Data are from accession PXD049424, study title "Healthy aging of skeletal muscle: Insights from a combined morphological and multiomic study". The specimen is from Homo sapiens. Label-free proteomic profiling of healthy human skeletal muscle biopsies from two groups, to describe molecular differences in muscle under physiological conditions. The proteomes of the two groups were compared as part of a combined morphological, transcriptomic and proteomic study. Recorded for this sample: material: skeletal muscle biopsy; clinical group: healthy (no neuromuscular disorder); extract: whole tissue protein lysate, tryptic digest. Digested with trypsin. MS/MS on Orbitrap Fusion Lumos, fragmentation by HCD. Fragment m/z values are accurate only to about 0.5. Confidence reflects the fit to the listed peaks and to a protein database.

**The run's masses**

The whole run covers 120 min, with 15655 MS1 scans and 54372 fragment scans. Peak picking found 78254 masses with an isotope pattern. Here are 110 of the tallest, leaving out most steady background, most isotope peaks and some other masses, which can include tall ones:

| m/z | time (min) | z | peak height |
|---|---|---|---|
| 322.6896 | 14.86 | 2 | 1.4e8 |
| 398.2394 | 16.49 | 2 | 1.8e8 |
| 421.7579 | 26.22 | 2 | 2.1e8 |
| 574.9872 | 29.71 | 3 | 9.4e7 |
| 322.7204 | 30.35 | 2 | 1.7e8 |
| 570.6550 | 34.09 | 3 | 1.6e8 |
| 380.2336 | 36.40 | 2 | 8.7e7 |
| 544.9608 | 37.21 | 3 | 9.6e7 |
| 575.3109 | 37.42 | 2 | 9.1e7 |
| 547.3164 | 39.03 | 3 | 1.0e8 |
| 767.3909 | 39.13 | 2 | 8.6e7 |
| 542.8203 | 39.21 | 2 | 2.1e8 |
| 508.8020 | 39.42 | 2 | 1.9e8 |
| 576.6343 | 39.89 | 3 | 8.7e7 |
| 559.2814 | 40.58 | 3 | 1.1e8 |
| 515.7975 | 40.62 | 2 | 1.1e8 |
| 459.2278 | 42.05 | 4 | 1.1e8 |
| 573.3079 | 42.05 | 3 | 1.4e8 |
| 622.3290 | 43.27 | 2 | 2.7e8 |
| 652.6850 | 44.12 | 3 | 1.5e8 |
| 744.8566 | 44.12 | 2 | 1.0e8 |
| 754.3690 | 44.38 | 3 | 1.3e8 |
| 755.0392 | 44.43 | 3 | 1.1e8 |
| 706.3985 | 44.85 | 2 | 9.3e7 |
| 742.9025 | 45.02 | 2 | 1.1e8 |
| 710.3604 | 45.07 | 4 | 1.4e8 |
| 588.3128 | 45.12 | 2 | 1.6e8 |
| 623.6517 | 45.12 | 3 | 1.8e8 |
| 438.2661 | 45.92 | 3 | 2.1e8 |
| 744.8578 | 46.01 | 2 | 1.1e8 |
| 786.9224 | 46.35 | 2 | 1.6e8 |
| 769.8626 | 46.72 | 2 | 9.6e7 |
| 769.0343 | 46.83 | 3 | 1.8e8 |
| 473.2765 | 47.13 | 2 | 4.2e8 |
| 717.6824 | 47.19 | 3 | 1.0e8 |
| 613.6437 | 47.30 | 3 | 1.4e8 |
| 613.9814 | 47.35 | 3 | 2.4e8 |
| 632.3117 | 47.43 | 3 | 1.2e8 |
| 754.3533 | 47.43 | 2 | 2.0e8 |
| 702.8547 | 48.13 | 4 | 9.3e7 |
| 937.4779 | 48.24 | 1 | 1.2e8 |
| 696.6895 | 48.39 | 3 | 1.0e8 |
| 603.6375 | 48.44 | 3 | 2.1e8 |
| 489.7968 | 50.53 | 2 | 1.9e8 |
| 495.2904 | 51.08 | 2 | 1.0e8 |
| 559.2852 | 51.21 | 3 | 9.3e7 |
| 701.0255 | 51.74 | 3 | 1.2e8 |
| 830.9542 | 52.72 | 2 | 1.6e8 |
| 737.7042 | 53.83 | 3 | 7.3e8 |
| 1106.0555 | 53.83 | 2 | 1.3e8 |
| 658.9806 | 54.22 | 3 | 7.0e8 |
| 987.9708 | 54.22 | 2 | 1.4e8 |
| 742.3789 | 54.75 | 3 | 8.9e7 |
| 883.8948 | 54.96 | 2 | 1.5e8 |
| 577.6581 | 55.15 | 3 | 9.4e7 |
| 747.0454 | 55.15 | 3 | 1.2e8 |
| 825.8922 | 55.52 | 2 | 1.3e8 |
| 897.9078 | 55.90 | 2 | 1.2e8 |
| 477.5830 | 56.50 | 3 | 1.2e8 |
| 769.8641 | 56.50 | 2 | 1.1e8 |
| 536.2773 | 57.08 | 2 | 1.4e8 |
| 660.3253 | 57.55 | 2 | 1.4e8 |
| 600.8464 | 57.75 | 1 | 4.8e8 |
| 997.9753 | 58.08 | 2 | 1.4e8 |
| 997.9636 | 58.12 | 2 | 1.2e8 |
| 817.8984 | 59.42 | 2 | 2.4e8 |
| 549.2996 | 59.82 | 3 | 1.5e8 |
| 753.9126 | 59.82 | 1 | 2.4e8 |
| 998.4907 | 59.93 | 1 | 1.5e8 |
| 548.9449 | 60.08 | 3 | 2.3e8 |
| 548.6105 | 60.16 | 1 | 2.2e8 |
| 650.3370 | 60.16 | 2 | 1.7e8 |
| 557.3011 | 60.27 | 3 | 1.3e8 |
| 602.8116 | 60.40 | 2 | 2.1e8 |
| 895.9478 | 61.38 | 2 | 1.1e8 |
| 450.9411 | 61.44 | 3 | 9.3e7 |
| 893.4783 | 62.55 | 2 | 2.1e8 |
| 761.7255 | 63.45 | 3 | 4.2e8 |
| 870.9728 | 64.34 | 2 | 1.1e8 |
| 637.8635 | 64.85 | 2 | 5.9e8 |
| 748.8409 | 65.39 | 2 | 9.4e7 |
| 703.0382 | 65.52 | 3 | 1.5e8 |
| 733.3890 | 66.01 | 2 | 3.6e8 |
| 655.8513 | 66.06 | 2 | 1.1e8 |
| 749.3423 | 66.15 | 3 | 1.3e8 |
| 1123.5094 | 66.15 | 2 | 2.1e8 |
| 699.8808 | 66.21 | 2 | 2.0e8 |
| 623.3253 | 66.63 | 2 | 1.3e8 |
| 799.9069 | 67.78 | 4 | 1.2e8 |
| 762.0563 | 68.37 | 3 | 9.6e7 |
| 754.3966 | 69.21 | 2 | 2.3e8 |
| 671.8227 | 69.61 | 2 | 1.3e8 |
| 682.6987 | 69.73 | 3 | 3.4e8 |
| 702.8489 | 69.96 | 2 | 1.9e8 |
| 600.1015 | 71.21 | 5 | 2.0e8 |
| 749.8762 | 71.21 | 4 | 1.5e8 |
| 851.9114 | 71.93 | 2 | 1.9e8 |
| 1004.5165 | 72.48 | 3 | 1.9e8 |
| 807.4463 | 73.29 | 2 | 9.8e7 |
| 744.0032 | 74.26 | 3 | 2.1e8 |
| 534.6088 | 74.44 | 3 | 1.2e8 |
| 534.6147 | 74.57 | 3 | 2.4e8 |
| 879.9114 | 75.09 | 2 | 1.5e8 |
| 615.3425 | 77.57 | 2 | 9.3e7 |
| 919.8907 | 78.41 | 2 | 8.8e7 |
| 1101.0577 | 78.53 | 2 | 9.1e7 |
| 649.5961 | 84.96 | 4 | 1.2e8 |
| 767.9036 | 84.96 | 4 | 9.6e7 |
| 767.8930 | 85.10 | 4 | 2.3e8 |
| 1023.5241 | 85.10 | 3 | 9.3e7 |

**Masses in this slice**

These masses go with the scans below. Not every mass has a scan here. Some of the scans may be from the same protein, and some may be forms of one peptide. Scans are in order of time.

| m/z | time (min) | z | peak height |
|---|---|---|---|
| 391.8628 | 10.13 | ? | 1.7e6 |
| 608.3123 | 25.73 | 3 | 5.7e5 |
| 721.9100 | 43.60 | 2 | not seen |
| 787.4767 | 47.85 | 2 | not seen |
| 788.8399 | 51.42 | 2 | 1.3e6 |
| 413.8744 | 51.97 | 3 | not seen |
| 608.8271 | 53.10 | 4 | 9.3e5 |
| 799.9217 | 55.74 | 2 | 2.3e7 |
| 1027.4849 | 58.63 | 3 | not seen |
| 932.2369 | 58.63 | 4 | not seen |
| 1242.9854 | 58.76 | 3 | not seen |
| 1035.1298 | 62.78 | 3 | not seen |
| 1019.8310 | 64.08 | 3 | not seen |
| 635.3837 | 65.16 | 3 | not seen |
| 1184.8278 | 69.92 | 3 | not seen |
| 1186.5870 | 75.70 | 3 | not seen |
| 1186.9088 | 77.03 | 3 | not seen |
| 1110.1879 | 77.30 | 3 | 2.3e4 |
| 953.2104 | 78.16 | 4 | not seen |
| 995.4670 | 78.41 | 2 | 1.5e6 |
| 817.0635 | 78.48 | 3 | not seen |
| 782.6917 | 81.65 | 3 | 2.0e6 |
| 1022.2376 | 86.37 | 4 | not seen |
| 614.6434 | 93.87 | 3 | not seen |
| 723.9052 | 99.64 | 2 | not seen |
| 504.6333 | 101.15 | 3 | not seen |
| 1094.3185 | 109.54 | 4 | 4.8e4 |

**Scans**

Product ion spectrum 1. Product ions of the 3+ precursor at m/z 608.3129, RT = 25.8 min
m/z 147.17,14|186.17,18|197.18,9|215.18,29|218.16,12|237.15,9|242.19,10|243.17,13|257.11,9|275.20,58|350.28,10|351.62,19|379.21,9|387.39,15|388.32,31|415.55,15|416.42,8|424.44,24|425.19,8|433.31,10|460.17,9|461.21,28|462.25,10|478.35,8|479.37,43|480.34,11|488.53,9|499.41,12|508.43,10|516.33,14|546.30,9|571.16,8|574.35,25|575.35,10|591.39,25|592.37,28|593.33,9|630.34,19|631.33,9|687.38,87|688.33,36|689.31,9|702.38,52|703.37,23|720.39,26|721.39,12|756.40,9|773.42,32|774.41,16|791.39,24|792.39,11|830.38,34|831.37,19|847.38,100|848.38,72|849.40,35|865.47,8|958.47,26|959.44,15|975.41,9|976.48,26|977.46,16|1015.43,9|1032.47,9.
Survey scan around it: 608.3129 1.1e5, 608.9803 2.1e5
Marked peaks: 147.17 [y(1) +K]; 218.16 [y(2) +A]; 275.20 [y(3) +G]; 388.32 [y(4) +I]; 516.33 [y(5) +Q]; 630.34 [y(6) +N]; 687.38 [y(7) +G]; 847.38 [y(8) +C(+57.02)]; 424.44 [y(8)++]; 975.41 [y(9) +Q]; 1032.47 [y(10) +G]; 243.17 [b(2) +EI]; 592.37 [b(5) +VHI]; 720.39 [b(6) +Q]; 791.39 [b(7) +A]; 976.48 [b(9) +GQ]; 257.11 [y(3)-H2O]; 1015.43 [y(10)-NH3]; 461.21 [b(4)-H2O]; 574.35 [b(5)-H2O]; 702.38 [b(6)-H2O]; 773.42 [b(7)-H2O]; 215.18 [a(2)]; 488.53 [y(9)++ or b(9)++]; 958.47 [b(9)-H2O or y(9)-NH3]; 462.25 [b(4)-H2O isotope]; 575.35 [b(5)-H2O isotope]; 593.33 [b(5) isotope]; 631.33 [y(6) isotope]; 688.33 [y(7) isotope]; 721.39 [b(6) isotope]; 792.39 [b(7) isotope]; 977.46 [b(9) isotope]
Leading candidate: EIVHIQAGQC(+57.02)GNQIGAK, 0.50; else EIVHLQAGQC(+57.02)GNQIGAK, 0.50
The I/L forms fit the peaks equally well.
From: Tubulin beta chain (TUBB, P07437) (or a close relative)

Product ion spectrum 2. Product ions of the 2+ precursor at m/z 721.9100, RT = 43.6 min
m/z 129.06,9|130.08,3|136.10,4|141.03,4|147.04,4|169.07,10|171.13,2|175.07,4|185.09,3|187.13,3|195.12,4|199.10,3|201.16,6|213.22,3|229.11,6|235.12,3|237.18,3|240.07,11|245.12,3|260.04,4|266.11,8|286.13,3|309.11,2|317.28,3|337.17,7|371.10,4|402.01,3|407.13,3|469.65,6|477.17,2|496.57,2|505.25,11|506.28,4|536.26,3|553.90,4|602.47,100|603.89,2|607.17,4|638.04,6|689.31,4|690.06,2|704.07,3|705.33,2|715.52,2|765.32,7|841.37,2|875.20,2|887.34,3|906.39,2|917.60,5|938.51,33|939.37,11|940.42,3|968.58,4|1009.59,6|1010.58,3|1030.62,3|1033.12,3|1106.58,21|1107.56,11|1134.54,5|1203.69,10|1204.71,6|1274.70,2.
Marked peaks: 175.07 [y(1) +R]; 841.37 [y(8)]; 938.51 [y(9) +P]; 1009.59 [y(10) +A]; 1106.58 [y(11) +P]; 553.90 [y(11)++]; 1203.69 [y(12) +P]; 602.47 [y(12)++]; 1274.70 [y(13) +A]; 638.04 [y(13)++]; 169.07 [b(2) +PA]; 240.07 [b(3) +A]; 337.17 [b(4) +P]; 505.25 [b(6) +PA]; 141.03 [a(2)]; 309.11 [a(4)]; 477.17 [a(6)]; 506.28 [b(6) isotope]; 939.37 [y(9) isotope]; 1010.58 [y(10) isotope]; 1107.56 [y(11) isotope]; 1204.71 [y(12) isotope]
Leading candidate: PAAPPAPGPGQLTLR, 0.90

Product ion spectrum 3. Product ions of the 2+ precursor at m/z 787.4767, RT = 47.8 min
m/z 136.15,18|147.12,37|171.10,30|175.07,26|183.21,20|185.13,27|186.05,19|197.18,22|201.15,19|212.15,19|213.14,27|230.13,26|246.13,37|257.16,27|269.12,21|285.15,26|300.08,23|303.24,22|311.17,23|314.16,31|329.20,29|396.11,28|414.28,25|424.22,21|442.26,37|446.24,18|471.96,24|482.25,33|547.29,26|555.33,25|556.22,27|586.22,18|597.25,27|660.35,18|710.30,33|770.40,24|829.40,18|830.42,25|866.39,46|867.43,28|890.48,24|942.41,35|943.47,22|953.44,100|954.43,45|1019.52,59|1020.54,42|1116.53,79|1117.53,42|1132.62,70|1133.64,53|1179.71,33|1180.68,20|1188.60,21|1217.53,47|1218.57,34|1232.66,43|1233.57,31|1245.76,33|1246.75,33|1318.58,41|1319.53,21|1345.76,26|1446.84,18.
Marked peaks: 147.12 [y(1) +K]; 246.13 [y(2) +V]; 446.24 [y(4) +TV]; 547.29 [y(5) +T]; 660.35 [y(6) +I]; 890.48 [y(8) +ET]; 1019.52 [y(9) +E]; 1132.62 [y(10) +I]; 1245.76 [y(11) +I]; 230.13 [b(2) +KT]; 329.20 [b(3) +V]; 442.26 [b(4) +I]; 555.33 [b(5) +I]; 212.15 [b(2)-H2O]; 213.14 [b(2)-NH3]; 311.17 [b(3)-H2O]; 424.22 [b(4)-H2O]; 414.28 [a(4)]; 1020.54 [y(9) isotope]; 1133.64 [y(10) isotope]; 1246.75 [y(11) isotope]
Leading candidate: KTVIIEETITTVVK, 0.99
From: Isoform 3 of Obscurin (OBSCN, Q5VST9-3)

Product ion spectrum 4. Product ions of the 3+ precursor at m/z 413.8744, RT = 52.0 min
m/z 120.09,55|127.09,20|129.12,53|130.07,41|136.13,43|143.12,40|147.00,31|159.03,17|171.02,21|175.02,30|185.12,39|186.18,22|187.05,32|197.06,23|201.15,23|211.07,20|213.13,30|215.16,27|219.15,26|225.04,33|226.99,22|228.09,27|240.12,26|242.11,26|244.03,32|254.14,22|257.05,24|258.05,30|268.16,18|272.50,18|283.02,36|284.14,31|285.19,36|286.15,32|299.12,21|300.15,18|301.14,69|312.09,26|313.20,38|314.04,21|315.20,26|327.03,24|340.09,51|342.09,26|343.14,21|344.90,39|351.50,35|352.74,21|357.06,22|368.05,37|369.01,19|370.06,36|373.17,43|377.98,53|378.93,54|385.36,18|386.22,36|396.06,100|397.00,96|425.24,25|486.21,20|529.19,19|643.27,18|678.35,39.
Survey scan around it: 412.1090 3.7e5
Marked peaks: -
Leading candidate: not identified

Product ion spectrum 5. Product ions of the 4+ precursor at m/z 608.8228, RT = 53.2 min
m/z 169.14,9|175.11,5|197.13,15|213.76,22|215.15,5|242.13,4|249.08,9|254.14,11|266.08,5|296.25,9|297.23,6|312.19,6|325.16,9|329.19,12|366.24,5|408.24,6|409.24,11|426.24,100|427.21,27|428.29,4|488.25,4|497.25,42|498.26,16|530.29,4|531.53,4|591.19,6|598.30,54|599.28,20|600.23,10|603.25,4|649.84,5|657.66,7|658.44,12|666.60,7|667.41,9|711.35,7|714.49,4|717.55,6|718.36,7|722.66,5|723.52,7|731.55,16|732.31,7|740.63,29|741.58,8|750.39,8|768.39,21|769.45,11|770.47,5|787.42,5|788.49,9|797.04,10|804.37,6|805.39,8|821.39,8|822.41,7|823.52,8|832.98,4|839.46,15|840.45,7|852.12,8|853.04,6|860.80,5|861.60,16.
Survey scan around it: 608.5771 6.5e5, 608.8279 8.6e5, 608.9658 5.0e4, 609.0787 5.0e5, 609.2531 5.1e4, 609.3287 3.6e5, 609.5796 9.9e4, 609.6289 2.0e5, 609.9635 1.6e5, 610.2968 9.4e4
Marked peaks: 175.11 [y(1) +R]; 329.19 [y(3) +PG]; 426.24 [y(4) +P]; 213.76 [y(4)++]; 497.25 [y(5) +A]; 598.30 [y(6) +T]; 711.35 [y(7) +L]; 768.39 [y(8) +G]; 839.46 [y(9) +A]; 266.08 [b(2) +QH]; 667.41 [b(13)++]; 832.98 [b(16)++ +FIA]; 861.60 [b(17)++ +G]; 312.19 [y(3)-NH3]; 408.24 [y(4)-H2O]; 409.24 [y(4)-NH3]; 750.39 [y(8)-H2O]; 603.25 [b(6)-H2O]; 718.36 [b(7)-H2O]; 658.44 [b(13)-H2O++]; 788.49 [b(15)-H2O++]; 249.08 [b(2)-NH3 or y(5)++]; 427.21 [y(4) isotope]; 498.26 [y(5) isotope]; 599.28 [y(6) isotope]; 769.45 [y(8) isotope]; 840.45 [y(9) isotope]
Leading candidate: QHNSGPN(+0.98)SKPVVSFIAGLTAPPGR, 0.35; else QHN(+0.98)SGPNSKPVVSFIAGLTAPPGR, 0.30; else Q(+0.98)HNSGPNSKPVVSFIAGLTAPPGR, 0.10; else anything else, 0.25
The doubt is over which residue is modified.
From: Succinate--CoA ligase [ADP/GDP-forming] subunit alpha, mitochondrial (SUCLG1, P53597), if the peptide is right

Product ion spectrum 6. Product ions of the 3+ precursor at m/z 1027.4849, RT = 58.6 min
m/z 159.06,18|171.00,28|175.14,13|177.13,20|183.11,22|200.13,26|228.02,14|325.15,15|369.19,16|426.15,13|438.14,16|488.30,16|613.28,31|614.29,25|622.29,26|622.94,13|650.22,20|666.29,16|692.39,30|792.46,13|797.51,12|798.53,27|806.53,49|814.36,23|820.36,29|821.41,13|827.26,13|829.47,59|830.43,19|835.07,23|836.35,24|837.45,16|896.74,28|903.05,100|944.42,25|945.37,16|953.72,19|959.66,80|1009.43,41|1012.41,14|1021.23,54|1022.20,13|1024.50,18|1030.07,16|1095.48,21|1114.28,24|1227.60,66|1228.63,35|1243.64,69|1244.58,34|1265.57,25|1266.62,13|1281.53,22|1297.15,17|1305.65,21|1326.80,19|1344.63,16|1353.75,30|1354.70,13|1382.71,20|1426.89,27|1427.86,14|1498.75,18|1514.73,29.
Marked peaks: 175.14 [y(1) +R]; 488.30 [y(4) +LVT]; 692.39 [y(6) +GF]; 829.47 [y(7) +H]; 1243.64 [y(11)]; 622.29 [y(11)++]; 1344.63 [y(12) +T]; 1514.73 [y(14) +P(+15.99)G]; 806.53 [y(15)++ +P]; 835.07 [y(16)++ +G]; 1114.28 [y(22)++]; 903.05 [y(27)+++]; 959.66 [y(29)+++ +P(+15.99)G]; 1024.50 [b(11)]; 1281.53 [b(14) +P(+15.99)GS]; 797.51 [y(15)-H2O++]; 836.35 [b(9)-H2O]; 177.13 [a(2)]; 944.42 [y(8) or y(18)++]; 1297.15 [y(26)++ or b(27)++]; 1353.75 [y(27)++ or b(28)++]; 830.43 [y(7) isotope]; 837.45 [b(9)-H2O isotope]; 1244.58 [y(11) isotope]
Leading candidate: GFP(+15.99)GP(+15.99)PGPDGLP(+15.99)GSMGPP(+15.99)GTP(+15.99)SVDHGFLVTR, 0.10; else GFP(+15.99)GP(+15.99)P(+15.99)GPDGLPGSMGPP(+15.99)GTP(+15.99)SVDHGFLVTR, 0.10; else GFP(+15.99)GPPGP(+15.99)DGLP(+15.99)GSMGPP(+15.99)GTP(+15.99)SVDHGFLVTR, 0.10; else anything else, 0.70
The doubt is over which residue is modified.
From: Collagen alpha-1(IV) chain (COL4A1, P02462), if the peptide is right

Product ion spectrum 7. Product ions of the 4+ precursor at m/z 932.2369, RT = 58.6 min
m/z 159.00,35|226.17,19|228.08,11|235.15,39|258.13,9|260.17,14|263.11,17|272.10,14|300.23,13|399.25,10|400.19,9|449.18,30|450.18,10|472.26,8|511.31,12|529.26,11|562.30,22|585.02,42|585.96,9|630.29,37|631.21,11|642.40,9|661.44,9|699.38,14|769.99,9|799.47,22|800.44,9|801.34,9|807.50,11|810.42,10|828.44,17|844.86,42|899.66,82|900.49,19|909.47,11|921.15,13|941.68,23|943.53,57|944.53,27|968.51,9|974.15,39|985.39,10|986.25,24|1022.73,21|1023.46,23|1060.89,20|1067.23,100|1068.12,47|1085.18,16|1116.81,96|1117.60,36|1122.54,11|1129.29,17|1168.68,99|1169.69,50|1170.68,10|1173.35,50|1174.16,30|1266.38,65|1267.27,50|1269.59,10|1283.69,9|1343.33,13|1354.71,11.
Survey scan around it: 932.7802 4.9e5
Marked peaks: 260.17 [y(2) +LK]; 943.53 [y(9)]; 472.26 [y(9)++]; 1168.68 [y(11) +PK]; 585.02 [y(11)++]; 1283.69 [y(12) +D]; 1354.71 [y(13) +A]; 899.66 [y(18)++]; 1085.18 [y(22)++]; 1343.33 [y(27)++]; 941.68 [y(28)+++ +H]; 974.15 [y(29)+++ +P]; 1060.89 [y(31)+++ +LF]; 159.00 [b(2) +GT]; 807.50 [b(8)]; 828.44 [y(8)-H2O]; 228.08 [b(3)-H2O]; 529.26 [b(6)-H2O]; 1023.46 [b(10)-H2O]; 642.40 [b(7)-H2O or y(12)++]; 944.53 [y(9) isotope]; 1169.69 [y(11) isotope]
Leading candidate: GTSSTLLFPHSTQLSGSNLPSSTAADPKPGLTSEVLK, 0.90
From: Muscular LMNA-interacting protein (MLIP, Q5VWP3)

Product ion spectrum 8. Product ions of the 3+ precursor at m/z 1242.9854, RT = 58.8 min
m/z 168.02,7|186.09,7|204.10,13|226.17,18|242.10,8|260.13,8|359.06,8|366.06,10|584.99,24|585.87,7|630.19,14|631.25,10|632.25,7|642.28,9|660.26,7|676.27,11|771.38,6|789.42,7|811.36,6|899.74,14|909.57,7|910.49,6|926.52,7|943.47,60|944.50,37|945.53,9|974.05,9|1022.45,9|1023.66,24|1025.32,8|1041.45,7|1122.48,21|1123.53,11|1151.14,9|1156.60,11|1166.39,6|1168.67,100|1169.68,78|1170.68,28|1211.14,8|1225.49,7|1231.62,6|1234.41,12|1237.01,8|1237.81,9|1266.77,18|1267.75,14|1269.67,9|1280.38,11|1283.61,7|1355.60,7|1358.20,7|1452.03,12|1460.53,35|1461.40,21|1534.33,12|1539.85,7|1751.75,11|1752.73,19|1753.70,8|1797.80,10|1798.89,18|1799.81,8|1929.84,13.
Marked peaks: 260.13 [y(2) +LK]; 359.06 [y(3) +V]; 676.27 [y(6) +TSE]; 943.47 [y(9) +PGL]; 1168.67 [y(11) +PK]; 584.99 [y(11)++]; 1283.61 [y(12) +D]; 1460.53 [y(29)++]; 660.26 [b(7)]; 1041.45 [b(10) +FPH]; 1151.14 [b(23)++]; 1156.60 [b(35)+++]; 242.10 [y(2)-H2O]; 771.38 [y(7)-H2O]; 926.52 [y(9)-NH3]; 1266.77 [y(12)-NH3]; 1023.66 [b(10)-H2O]; 1539.85 [b(15)-H2O]; 1798.89 [b(18)-NH3]; 642.28 [b(7)-H2O or y(12)++]; 899.74 [y(18)++ or b(18)-H2O++]; 974.05 [y(29)+++ or b(30)-H2O+++]; 1797.80 [y(18) or b(18)-H2O]; 1237.01 [parent-H2O+++]; 944.50 [y(9) isotope]; 1169.68 [y(11) isotope]; 1267.75 [y(12)-NH3 isotope]; 1799.81 [b(18)-NH3 isotope]
Leading candidate: GTSSTLLFPHSTQLSGSNLPSSTAADPKPGLTSEVLK via the M+1 peak, 0.45; else GTSSTLLFPHSTQLSGSN(+0.98)LPSSTAADPKPGLTSEVLK, 0.20; else GTSSTLLFPHSTQ(+0.98)LSGSNLPSSTAADPKPGLTSEVLK, 0.15; else anything else, 0.20
From: Muscular LMNA-interacting protein (MLIP, Q5VWP3), if the peptide is right

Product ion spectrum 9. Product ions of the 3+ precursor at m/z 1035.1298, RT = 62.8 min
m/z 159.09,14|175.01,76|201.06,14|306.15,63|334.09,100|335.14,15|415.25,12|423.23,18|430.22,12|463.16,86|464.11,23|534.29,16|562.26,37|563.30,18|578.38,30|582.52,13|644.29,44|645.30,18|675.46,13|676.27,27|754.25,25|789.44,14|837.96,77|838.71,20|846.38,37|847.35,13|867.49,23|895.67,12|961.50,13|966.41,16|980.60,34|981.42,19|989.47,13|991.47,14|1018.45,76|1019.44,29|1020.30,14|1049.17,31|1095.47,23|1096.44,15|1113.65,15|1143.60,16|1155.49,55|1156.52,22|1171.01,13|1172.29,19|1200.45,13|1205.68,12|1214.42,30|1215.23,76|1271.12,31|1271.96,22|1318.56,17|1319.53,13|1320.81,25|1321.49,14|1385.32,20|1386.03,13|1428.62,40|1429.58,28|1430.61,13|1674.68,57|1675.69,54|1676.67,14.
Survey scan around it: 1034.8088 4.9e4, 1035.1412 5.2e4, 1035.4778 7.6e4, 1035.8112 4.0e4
Marked peaks: 175.01 [y(1) +R]; 644.29 [y(5)]; 846.38 [y(7) +SD]; 961.50 [y(8) +D]; 1018.45 [y(9) +G]; 1155.49 [y(10) +H]; 578.38 [y(10)++]; 1318.56 [y(11) +Y]; 789.44 [y(14)++ +TGT]; 1674.68 [y(15) +P]; 837.96 [y(15)++]; 895.67 [y(16)++ +D]; 980.60 [y(18)++ +GI]; 1049.17 [y(19)++ +H]; 1113.65 [y(20)++ +E]; 1171.01 [y(21)++ +D]; 1214.42 [y(22)++ +S]; 1271.12 [y(23)++ +I]; 1320.81 [y(24)++ +V]; 1385.32 [y(25)++ +E]; 334.09 [b(2) +FW]; 463.16 [b(3) +E]; 562.26 [b(4) +V]; 1143.60 [b(9)]; 1200.45 [b(10) +G]; 1428.62 [b(12) +ID]; 1172.29 [b(21)++]; 1205.68 [y(22)-H2O++]; 754.25 [b(13)-H2O++]; 306.15 [a(2)]; 159.09 [W immonium]; 464.11 [b(3) isotope]; 563.30 [b(4) isotope]; 645.30 [y(5) isotope]; 847.35 [y(7) isotope]; 1019.44 [y(9) isotope]; 1156.52 [y(10) isotope]; 1319.53 [y(11) isotope]; 1429.58 [b(12) isotope]; 1675.69 [y(15) isotope]
Leading candidate: FWEVISDEHGIDPTGTYHGDSDLQLDR via the M+1 peak, 0.90
From: Tubulin beta chain (TUBB, P07437)

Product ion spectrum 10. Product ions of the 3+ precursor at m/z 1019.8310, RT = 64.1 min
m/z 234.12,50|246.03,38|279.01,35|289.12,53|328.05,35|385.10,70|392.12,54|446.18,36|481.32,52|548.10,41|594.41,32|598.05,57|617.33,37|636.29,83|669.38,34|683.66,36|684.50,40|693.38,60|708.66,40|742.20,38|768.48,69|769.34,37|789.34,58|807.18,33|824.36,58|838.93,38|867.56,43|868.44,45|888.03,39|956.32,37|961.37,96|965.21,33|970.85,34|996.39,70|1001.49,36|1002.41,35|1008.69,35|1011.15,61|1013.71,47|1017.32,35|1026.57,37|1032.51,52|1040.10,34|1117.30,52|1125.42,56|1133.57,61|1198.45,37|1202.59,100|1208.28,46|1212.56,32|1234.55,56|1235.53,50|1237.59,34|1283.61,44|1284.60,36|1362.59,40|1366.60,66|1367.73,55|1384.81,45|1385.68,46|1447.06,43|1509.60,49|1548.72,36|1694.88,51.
Marked peaks: 234.12 [y(2) +SK]; 392.12 [y(4) +SA]; 636.29 [y(6) +PF]; 824.36 [y(8) +ST]; 961.37 [y(9) +H]; 1032.51 [y(10) +A]; 1133.57 [y(11) +T]; 1234.55 [y(12) +T]; 888.03 [y(16)++]; 385.10 [b(3) +RLD]; 669.38 [b(7)]; 768.48 [b(8) +V]; 867.56 [b(9) +V]; 996.39 [b(10) +E]; 1125.42 [b(11) +E]; 1212.56 [b(12) +S]; 1283.61 [b(13) +A]; 1694.88 [b(16) +TYF]; 1013.71 [b(19)++ +Q(+0.98)TT]; 769.34 [b(8) isotope]; 1235.53 [y(12) isotope]; 1284.60 [b(13) isotope]
Leading candidate: RLDVGGAVVEESATYFQ(+0.98)TTAHSTPFSASK, 0.35; else RLDVGGAVVEESATYFQTTAHSTPFSASK via the M+1 peak, 0.25; else anything else, 0.40
Either deamidation, or the instrument picked a heavier isotope.
From: Muscular LMNA-interacting protein (MLIP, Q5VWP3), if the peptide is right

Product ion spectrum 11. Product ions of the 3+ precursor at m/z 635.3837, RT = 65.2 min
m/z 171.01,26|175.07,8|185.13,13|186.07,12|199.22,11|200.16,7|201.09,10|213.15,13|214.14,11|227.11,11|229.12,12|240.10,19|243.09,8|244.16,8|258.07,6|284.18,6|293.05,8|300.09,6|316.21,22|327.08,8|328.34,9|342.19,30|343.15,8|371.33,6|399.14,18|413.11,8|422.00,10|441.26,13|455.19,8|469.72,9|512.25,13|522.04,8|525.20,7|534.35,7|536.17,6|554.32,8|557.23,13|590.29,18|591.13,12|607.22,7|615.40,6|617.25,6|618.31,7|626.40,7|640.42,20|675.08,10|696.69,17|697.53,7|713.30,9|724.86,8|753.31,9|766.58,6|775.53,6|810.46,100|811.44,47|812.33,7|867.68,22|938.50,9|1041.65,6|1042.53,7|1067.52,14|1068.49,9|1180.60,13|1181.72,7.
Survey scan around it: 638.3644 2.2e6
Marked peaks: 175.07 [y(1) +R]; 713.30 [y(7)]; 810.46 [y(8) +P]; 938.50 [y(9) +K]; 469.72 [y(9)++]; 1067.52 [y(10) +E]; 534.35 [y(10)++]; 1180.60 [y(11) +I]; 640.42 [y(12)++ +V]; 696.69 [y(13)++ +L]; 753.31 [y(14)++ +I]; 867.68 [y(16)++ +ID]; 171.01 [b(2) +AV]; 284.18 [b(3) +I]; 399.14 [b(4) +D]; 512.25 [b(5) +I]; 525.20 [y(10)-H2O++]; 811.44 [y(8) isotope]; 1068.49 [y(10) isotope]; 1181.72 [y(11) isotope]
Leading candidate: AVIDILVIEKPGPPSSIR, 0.90
From: Myosin-binding protein H (MYBPH, Q13203)

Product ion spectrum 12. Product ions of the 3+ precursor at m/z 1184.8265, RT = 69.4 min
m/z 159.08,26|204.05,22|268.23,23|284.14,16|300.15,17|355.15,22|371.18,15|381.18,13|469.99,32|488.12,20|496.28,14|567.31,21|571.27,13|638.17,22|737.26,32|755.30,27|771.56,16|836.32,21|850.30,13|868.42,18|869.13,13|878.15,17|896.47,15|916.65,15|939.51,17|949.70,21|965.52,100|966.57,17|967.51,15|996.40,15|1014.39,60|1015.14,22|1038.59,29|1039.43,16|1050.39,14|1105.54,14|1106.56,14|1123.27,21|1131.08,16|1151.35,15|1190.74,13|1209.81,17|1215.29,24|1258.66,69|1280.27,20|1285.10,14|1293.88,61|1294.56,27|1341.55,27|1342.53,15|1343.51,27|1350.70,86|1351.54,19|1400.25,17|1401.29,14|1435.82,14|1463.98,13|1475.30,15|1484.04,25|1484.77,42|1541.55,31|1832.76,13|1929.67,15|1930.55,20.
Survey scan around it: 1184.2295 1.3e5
Marked peaks: 836.32 [y(7)]; 1151.35 [y(10) +GEE]; 1280.27 [y(11) +E]; 1930.55 [y(16)]; 1014.39 [y(17)++ +P]; 1050.39 [y(18)++ +A]; 1343.51 [y(24)++]; 1484.77 [y(27)++ +AVL]; 488.12 [b(4)]; 755.30 [b(7) +PAV]; 868.42 [b(8) +L]; 939.51 [b(9) +A]; 1294.56 [b(24)++]; 1832.76 [y(16)-H3PO4]; 1105.54 [y(19)-H2O++]; 1215.29 [y(22)-H3PO4++]; 1258.66 [y(23)-H3PO4++]; 1435.82 [y(27)-H3PO4++]; 1541.55 [y(29)-H3PO4++]; 355.15 [b(3)-H2O]; 567.31 [b(5)-H2O]; 638.17 [b(6)-H2O]; 737.26 [b(7)-H2O]; 850.30 [b(8)-H2O]; 469.99 [b(4)-H2O or b(9)++]; 965.52 [y(8) or y(17)-H3PO4++]; 1350.70 [y(25)-H3PO4++ or b(25)-NH3++]; 159.08 [W immonium]
Leading candidate: EGWDPAVLASEGLEAPPS(+79.97)EKEEGEEGEEEC(+57.02)GR, 0.85; else anything else, 0.15
From: Nestin (NES, P48681)

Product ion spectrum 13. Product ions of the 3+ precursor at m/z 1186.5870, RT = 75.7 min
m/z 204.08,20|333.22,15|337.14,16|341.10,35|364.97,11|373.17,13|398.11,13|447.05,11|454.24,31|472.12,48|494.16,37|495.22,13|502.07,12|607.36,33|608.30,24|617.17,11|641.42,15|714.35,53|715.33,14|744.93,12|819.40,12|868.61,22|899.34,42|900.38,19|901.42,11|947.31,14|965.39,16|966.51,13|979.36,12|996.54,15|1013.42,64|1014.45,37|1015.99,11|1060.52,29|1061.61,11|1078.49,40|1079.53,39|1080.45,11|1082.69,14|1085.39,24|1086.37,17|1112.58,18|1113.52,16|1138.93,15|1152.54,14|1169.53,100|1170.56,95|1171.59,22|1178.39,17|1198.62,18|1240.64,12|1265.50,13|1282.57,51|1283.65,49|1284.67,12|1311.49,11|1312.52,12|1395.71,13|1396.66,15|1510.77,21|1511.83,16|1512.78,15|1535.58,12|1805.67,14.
Marked peaks: 204.08 [y(2) +GK]; 333.22 [y(3) +E]; 714.35 [y(7)]; 899.34 [y(9) +GQ]; 1013.42 [y(10) +N]; 1112.58 [y(11) +V]; 1169.53 [y(12) +G]; 1282.57 [y(13) +I]; 1395.71 [y(14) +I]; 1510.77 [y(15) +D]; 868.61 [y(18)++ +PGA]; 1240.64 [y(26)++]; 373.17 [b(3) +EDK]; 472.12 [b(4) +V]; 965.39 [b(9)]; 1078.49 [b(10) +I]; 1138.93 [b(23)++]; 1152.54 [y(12)-NH3]; 1265.50 [y(13)-NH3]; 454.24 [b(4)-H2O]; 819.40 [b(8)-NH3]; 1060.52 [b(10)-H2O]; 715.33 [y(7) isotope]; 900.38 [y(9) isotope]; 1014.45 [y(10) isotope]; 1061.61 [b(10)-H2O isotope]; 1113.52 [y(11) isotope]; 1283.65 [y(13) isotope]; 1511.83 [y(15) isotope]
Leading candidate: EDKVPGPLEIPSGMEDAGPGADIIGVNGQGPNLEGK, 0.90
From: Nestin (NES, P48681)

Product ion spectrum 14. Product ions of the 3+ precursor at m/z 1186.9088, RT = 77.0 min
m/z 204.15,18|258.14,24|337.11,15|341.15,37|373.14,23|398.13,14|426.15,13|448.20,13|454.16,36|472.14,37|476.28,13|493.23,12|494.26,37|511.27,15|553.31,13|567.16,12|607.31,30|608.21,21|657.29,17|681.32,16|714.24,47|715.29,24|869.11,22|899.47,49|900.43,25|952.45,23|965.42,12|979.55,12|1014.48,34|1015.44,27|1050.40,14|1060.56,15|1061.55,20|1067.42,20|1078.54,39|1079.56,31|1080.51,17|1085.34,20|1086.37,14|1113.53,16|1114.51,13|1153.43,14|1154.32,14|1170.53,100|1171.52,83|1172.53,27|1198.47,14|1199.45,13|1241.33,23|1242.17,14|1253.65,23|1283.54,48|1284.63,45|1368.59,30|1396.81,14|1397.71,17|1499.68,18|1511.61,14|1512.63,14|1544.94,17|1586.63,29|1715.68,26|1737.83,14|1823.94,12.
Compared with scan 13, the neutral mass is about 0.97 Da heavier. Shared peaks include that scan's b(3), b(4), b(9), b(10), y(2), y(7), y(9) and y(18)++.
Marked peaks: 204.15 [y(2) +GK]; 657.29 [y(6)]; 714.24 [y(7) +G]; 899.47 [y(9) +GQ]; 1014.48 [y(10) +N(+0.98)]; 1113.53 [y(11) +V]; 1170.53 [y(12) +G]; 1283.54 [y(13) +I]; 1396.81 [y(14) +I]; 1511.61 [y(15) +D]; 869.11 [y(18)++ +PGA]; 1241.33 [y(26)++]; 1715.68 [y(35)++]; 373.14 [b(3) +EDK]; 472.14 [b(4) +V]; 965.42 [b(9)]; 1078.54 [b(10) +I]; 1153.43 [y(12)-NH3]; 454.16 [b(4)-H2O]; 1060.56 [b(10)-H2O]; 1061.55 [b(10)-NH3]; 1737.83 [a(17)]; 715.29 [y(7) isotope]; 900.43 [y(9) isotope]; 1015.44 [y(10) isotope]; 1079.56 [b(10) isotope]; 1114.51 [y(11) isotope]; 1171.52 [y(12) isotope]; 1284.63 [y(13) isotope]; 1512.63 [y(15) isotope]
Leading candidate: EDKVPGPLEIPSGMEDAGPGADIIGVN(+0.98)GQGPNLEGK, 0.85; else anything else, 0.15
From: Nestin (NES, P48681)

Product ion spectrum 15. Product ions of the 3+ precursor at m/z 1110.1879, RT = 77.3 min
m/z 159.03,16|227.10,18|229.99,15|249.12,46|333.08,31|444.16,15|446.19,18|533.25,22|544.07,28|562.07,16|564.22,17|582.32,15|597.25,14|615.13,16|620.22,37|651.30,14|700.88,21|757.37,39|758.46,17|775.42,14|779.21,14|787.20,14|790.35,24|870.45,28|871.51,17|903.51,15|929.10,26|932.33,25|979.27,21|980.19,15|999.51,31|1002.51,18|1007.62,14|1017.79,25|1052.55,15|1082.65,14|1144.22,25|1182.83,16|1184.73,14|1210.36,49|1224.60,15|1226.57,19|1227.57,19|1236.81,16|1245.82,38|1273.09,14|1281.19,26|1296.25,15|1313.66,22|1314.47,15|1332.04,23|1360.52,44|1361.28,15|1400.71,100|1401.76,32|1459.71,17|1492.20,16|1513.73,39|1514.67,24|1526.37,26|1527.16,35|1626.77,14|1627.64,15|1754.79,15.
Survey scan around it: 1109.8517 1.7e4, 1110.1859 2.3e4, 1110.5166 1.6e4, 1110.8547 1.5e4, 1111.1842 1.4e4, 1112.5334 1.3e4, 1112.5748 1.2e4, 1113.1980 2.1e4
Marked peaks: -
Leading candidate: no confident match

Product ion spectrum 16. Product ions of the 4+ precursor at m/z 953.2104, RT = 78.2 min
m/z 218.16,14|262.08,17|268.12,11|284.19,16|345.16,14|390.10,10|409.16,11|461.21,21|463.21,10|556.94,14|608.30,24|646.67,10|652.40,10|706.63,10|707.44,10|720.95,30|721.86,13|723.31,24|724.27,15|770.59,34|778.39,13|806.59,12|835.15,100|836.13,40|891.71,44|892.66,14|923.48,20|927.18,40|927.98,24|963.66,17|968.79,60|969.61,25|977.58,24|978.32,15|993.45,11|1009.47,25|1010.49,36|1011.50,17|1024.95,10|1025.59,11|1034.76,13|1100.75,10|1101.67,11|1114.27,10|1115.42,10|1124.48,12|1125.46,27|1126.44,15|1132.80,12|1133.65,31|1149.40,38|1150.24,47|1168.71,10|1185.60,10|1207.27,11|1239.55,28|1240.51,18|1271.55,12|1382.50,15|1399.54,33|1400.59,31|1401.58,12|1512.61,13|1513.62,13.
Marked peaks: 218.16 [y(2) +AK]; 461.21 [y(4) +NE]; 608.30 [y(5) +F]; 723.31 [y(6) +D]; 923.48 [y(8) +SL]; 1010.49 [y(9) +S]; 1125.46 [y(10) +D]; 1239.55 [y(11) +N]; 1399.54 [y(12) +C(+57.02)]; 1512.61 [y(13) +L]; 1185.60 [y(21)++]; 720.95 [b(13)++]; 770.59 [b(14)++ +V]; 835.15 [b(15)++ +E]; 891.71 [b(16)++ +L]; 927.18 [b(17)++ +A]; 977.58 [b(18)++ +T]; 1114.27 [b(20)++ +IC(+57.02)]; 1149.40 [b(21)++ +A]; 993.45 [y(9)-NH3]; 1382.50 [y(12)-NH3]; 724.27 [y(6) isotope]; 1011.50 [y(9) isotope]; 1126.44 [y(10) isotope]; 1240.51 [y(11) isotope]; 1400.59 [y(12) isotope]; 1513.62 [y(13) isotope]
Leading candidate: NDKPVRPGQYDGLVELATIC(+57.02)ALC(+57.02)NDSSLDFNEAK, 0.99
From: Sarcoplasmic/endoplasmic reticulum calcium ATPase 1 (ATP2A1, O14983)

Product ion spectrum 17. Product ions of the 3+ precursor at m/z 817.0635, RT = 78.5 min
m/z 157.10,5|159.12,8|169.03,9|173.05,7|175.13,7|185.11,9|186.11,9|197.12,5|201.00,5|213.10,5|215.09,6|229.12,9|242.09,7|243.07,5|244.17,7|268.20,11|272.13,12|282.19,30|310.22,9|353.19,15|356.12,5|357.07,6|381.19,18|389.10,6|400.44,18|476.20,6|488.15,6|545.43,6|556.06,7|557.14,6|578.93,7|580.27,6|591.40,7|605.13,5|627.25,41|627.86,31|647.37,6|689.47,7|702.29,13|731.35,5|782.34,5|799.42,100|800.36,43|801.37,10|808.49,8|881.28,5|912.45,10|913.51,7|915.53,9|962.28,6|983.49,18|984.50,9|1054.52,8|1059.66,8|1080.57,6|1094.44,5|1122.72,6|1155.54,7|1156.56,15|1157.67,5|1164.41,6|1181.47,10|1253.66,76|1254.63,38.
Marked peaks: 175.13 [y(1) +R]; 389.10 [y(3) +LT]; 476.20 [y(4) +S]; 702.29 [y(6) +PE]; 799.42 [y(7) +P]; 400.44 [y(7)++]; 912.45 [y(8) +I]; 983.49 [y(9) +A]; 1054.52 [y(10) +A]; 1155.54 [y(11) +T]; 605.13 [b(6)]; 881.28 [b(8) +EF]; 1181.47 [b(11) +TQA]; 591.40 [b(11)++]; 157.10 [y(1)-H2O]; 782.34 [y(7)-NH3]; 169.03 [b(2)-NH3]; 272.13 [b(3)-NH3]; 1164.41 [b(11)-NH3]; 800.36 [y(7) isotope]; 913.51 [y(8) isotope]; 984.50 [y(9) isotope]
Leading candidate: ANCSDNEFTQALTAAIPPESLTR, 0.99
From: MICOS complex subunit MIC60 (IMMT, Q16891)

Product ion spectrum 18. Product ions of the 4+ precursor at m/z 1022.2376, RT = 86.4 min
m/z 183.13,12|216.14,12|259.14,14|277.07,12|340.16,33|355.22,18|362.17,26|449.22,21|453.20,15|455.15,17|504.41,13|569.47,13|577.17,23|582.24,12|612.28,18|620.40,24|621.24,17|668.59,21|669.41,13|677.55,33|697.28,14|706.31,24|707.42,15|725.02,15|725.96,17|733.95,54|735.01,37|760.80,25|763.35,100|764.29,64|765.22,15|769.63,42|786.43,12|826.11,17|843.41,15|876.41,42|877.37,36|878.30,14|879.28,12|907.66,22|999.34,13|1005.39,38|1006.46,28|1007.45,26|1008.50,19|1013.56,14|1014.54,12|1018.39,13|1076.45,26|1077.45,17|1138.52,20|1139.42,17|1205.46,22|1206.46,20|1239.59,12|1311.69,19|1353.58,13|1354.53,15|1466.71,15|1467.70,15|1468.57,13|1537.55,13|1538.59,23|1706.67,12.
Marked peaks: 362.17 [y(4)]; 449.22 [y(5) +S]; 577.17 [y(6) +Q]; 706.31 [y(7) +E]; 763.35 [y(8) +G]; 876.41 [y(9) +L]; 1005.39 [y(10) +E]; 1076.45 [y(11) +A]; 1205.46 [y(12) +E]; 355.22 [b(3) +RPT]; 504.41 [b(10)++]; 1138.52 [b(11) +M]; 1239.59 [b(12) +T]; 1353.58 [b(13) +N]; 677.55 [b(13)++]; 1466.71 [b(14) +L]; 733.95 [b(14)++]; 769.63 [b(15)++ +A]; 843.41 [b(16)++ +F]; 907.66 [b(17)++ +E]; 620.40 [b(6) or b(12)++]; 1006.46 [y(10) isotope]; 1077.45 [y(11) isotope]; 1139.42 [b(11) isotope]; 1206.46 [y(12) isotope]; 1467.70 [b(14) isotope]
Leading candidate: RPTPPASGNEMTNLAFELDPLELEEEEAELGEQSGSAK, 0.99
From: Isoform 2 of Voltage-dependent L-type calcium channel subunit beta-1 (CACNB1, Q02641-2)

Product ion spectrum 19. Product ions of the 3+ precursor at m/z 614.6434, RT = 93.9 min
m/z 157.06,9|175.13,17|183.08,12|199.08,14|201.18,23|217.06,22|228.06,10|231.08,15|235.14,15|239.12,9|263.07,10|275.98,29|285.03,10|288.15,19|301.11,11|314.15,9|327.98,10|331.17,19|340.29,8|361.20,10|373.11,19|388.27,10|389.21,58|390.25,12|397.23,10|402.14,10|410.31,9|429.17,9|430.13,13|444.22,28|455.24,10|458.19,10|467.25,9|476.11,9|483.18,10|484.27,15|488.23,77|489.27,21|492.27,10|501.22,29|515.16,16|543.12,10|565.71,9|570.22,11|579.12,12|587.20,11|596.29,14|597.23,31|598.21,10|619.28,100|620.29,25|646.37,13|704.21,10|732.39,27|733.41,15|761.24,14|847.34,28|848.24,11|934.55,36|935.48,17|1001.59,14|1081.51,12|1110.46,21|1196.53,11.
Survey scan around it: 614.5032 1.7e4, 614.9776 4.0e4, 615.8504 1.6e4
Marked peaks: 175.13 [y(1) +R]; 288.15 [y(2) +I]; 389.21 [y(3) +T]; 488.23 [y(4) +V]; 619.28 [y(5) +M]; 732.39 [y(6) +I]; 847.34 [y(7) +D]; 934.55 [y(8) +S]; 1081.51 [y(9) +F]; 1196.53 [y(10) +D]; 275.98 [b(3) +SGM]; 476.11 [b(5) +IS]; 761.24 [b(8) +GLD]; 1110.46 [b(11) +FSD]; 157.06 [y(1)-H2O]; 458.19 [b(5)-H2O]; 515.16 [b(6)-H2O]; 646.37 [b(7) or y(11)-H2O++]; 390.25 [y(3) isotope]; 489.27 [y(4) isotope]; 620.29 [y(5) isotope]; 733.41 [y(6) isotope]; 848.24 [y(7) isotope]; 935.48 [y(8) isotope]
Leading candidate: SGMISGLDFSDIMVTIR, 0.99
From: Electrogenic aspartate/glutamate antiporter SLC25A12, mitochondrial (SLC25A12, O75746)

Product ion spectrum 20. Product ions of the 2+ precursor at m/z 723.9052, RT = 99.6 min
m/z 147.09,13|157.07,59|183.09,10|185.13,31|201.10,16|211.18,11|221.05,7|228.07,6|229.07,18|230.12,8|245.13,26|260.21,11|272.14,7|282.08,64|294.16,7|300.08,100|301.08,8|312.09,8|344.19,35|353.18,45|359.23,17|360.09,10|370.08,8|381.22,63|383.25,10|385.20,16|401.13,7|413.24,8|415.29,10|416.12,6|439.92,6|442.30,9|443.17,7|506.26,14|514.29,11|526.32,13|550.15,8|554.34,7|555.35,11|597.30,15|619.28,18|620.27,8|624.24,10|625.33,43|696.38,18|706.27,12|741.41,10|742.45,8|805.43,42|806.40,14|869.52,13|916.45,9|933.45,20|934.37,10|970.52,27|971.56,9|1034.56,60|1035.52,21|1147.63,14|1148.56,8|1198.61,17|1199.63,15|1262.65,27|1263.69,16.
Marked peaks: 147.09 [y(1) +K]; 260.21 [y(2) +L]; 359.23 [y(3) +V]; 506.26 [y(4) +M(+15.99)]; 619.28 [y(5) +L]; 805.43 [y(6) +W]; 933.45 [y(7) +Q]; 1034.56 [y(8) +T]; 1147.63 [y(9) +L]; 1262.65 [y(10) +D]; 185.13 [b(2) +AL]; 300.08 [b(3) +D]; 413.24 [b(4) +L]; 514.29 [b(5) +T]; 916.45 [y(7)-NH3]; 282.08 [b(3)-H2O]; 624.24 [b(6)-H2O]; 625.33 [b(6)-NH3]; 157.07 [a(2)]; 272.14 [a(3)]; 385.20 [a(4)]; 620.27 [y(5) isotope]; 806.40 [y(6) isotope]; 934.37 [y(7) isotope]; 1035.52 [y(8) isotope]; 1148.56 [y(9) isotope]; 1263.69 [y(10) isotope]
Leading candidate: ALDLTQWLM(+15.99)VLK, 0.99
From: Sarcoplasmic/endoplasmic reticulum calcium ATPase 1 (ATP2A1, O14983)

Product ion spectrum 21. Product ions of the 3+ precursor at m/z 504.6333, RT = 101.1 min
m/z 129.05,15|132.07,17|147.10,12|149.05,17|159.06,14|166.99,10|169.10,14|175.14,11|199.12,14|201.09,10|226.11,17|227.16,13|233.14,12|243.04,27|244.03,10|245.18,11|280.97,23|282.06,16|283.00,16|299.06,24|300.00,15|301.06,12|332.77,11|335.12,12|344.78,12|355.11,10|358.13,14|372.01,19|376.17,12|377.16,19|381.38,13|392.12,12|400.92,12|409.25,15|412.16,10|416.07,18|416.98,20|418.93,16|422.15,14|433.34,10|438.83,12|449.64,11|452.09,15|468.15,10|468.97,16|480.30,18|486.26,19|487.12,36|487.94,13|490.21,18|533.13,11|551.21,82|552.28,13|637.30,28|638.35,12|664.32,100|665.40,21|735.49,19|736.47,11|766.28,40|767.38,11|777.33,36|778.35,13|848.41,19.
Marked peaks: 147.10 [y(1) +K]; 335.12 [y(3) +GM]; 422.15 [y(4) +S]; 551.21 [y(5) +E]; 664.32 [y(6) +I]; 777.33 [y(7) +L]; 848.41 [y(8) +A]; 169.10 [b(2) +AP]; 480.30 [b(5) +VLV]; 735.49 [b(8) +ALA]; 129.05 [y(1)-H2O]; 332.77 [b(7)++ or y(6)++]; 552.28 [y(5) isotope]; 665.40 [y(6) isotope]; 736.47 [b(8) isotope]; 778.35 [y(7) isotope]
Leading candidate: APVLVALALIESGMK, 0.99
From: Protein tyrosine phosphatase type IVA 3 (PTP4A3, O75365)

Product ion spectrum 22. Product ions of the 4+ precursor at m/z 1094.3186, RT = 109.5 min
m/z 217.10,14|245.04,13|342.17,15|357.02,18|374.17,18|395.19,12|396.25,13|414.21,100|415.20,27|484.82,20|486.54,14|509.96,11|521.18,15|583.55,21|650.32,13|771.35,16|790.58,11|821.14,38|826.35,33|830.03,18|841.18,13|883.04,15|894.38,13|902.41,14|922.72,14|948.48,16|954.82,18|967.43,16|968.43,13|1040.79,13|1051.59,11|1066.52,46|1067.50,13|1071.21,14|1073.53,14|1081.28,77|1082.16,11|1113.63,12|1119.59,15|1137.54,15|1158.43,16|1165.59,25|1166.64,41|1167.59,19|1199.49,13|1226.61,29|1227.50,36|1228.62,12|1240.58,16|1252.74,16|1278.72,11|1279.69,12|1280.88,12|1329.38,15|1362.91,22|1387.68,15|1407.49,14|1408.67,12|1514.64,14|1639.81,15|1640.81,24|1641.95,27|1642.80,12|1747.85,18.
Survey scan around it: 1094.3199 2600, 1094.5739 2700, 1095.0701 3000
Marked peaks: 414.21 [y(4)]; 902.41 [y(8)]; 1640.81 [y(15)]; 821.14 [y(15)++]; 1081.28 [y(19)++]; 1240.58 [y(22)++ +YGV]; 1362.91 [y(24)++ +LM]; 771.35 [b(7)]; 967.43 [b(9) +PV]; 1066.52 [b(10) +V]; 1165.59 [b(11) +V]; 583.55 [b(11)++]; 1278.72 [b(12) +L]; 826.35 [b(15)++ +ENE]; 948.48 [b(17)++ +LM]; 396.25 [y(4)-H2O]; 1137.54 [a(11)]; 415.20 [y(4) isotope]; 1067.50 [b(10) isotope]; 1641.95 [y(15) isotope]
Leading candidate: SAIRDNNPVVVLENELMYGVPFEFPPEAQ(+0.98)SKDFLIPIGK, 0.70; else anything else, 0.30
From: Pyruvate dehydrogenase E1 component subunit beta, mitochondrial (PDHB, P11177), if the peptide is right

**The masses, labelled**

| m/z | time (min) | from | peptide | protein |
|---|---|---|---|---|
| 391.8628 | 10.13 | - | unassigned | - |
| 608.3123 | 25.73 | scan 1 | EIVHIQAGQC(+57.02)GNQIGAK (I or L uncertain) | TUBB (or a close relative) |
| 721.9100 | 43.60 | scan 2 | PAAPPAPGPGQLTLR | - |
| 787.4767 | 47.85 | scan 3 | KTVIIEETITTVVK | OBSCN |
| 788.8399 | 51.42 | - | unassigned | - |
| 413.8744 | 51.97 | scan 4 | unassigned | - |
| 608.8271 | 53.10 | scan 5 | QHNSGPN(+0.98)SKPVVSFIAGLTAPPGR (only a guess) | SUCLG1, if the peptide is right |
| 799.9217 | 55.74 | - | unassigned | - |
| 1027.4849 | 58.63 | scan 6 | GFP(+15.99)GP(+15.99)PGPDGLP(+15.99)GSMGPP(+15.99)GTP(+15.99)SVDHGFLVTR (only a guess) | COL4A1, if the peptide is right |
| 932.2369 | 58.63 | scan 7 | GTSSTLLFPHSTQLSGSNLPSSTAADPKPGLTSEVLK | MLIP |
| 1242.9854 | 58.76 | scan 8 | GTSSTLLFPHSTQLSGSNLPSSTAADPKPGLTSEVLK via the M+1 peak (only a guess) | MLIP, if the peptide is right |
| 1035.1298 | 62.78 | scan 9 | FWEVISDEHGIDPTGTYHGDSDLQLDR via the M+1 peak | TUBB |
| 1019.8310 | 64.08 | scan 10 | RLDVGGAVVEESATYFQ(+0.98)TTAHSTPFSASK (only a guess) | MLIP, if the peptide is right |
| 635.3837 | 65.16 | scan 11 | AVIDILVIEKPGPPSSIR | MYBPH |
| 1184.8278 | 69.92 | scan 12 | EGWDPAVLASEGLEAPPS(+79.97)EKEEGEEGEEEC(+57.02)GR | NES |
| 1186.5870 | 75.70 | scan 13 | EDKVPGPLEIPSGMEDAGPGADIIGVNGQGPNLEGK | NES |
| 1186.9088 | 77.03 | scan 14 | EDKVPGPLEIPSGMEDAGPGADIIGVN(+0.98)GQGPNLEGK | NES |
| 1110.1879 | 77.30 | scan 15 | unassigned | - |
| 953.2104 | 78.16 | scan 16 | NDKPVRPGQYDGLVELATIC(+57.02)ALC(+57.02)NDSSLDFNEAK | ATP2A1 |
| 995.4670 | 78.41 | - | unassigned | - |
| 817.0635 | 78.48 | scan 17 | ANCSDNEFTQALTAAIPPESLTR | IMMT |
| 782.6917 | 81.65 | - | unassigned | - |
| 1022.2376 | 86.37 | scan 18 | RPTPPASGNEMTNLAFELDPLELEEEEAELGEQSGSAK | CACNB1 |
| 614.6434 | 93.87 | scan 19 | SGMISGLDFSDIMVTIR | SLC25A12 |
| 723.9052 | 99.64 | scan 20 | ALDLTQWLM(+15.99)VLK | ATP2A1 |
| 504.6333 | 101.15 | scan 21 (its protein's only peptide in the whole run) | APVLVALALIESGMK | PTP4A3 (rests on one peptide) |
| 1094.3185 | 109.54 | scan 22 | SAIRDNNPVVVLENELMYGVPFEFPPEAQ(+0.98)SKDFLIPIGK (uncertain) | PDHB, if the peptide is right |

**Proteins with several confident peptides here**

- Scans 1 and 9: 2 peptides of Tubulin beta chain (TUBB, P07437). These scans cover residues 3-46 of its 444 residues. 1 of the peptides could also come from a close relative.
- Scans 12, 13 and 14: 2 peptides of Nestin (NES, P48681). These scans cover residues 1330-1361 and 1510-1545 of its 1621 residues.
- Scans 16 and 20: 2 peptides of Sarcoplasmic/endoplasmic reticulum calcium ATPase 1 (ATP2A1, O14983). These scans cover residues 398-431 and 961-972 of its 1001 residues.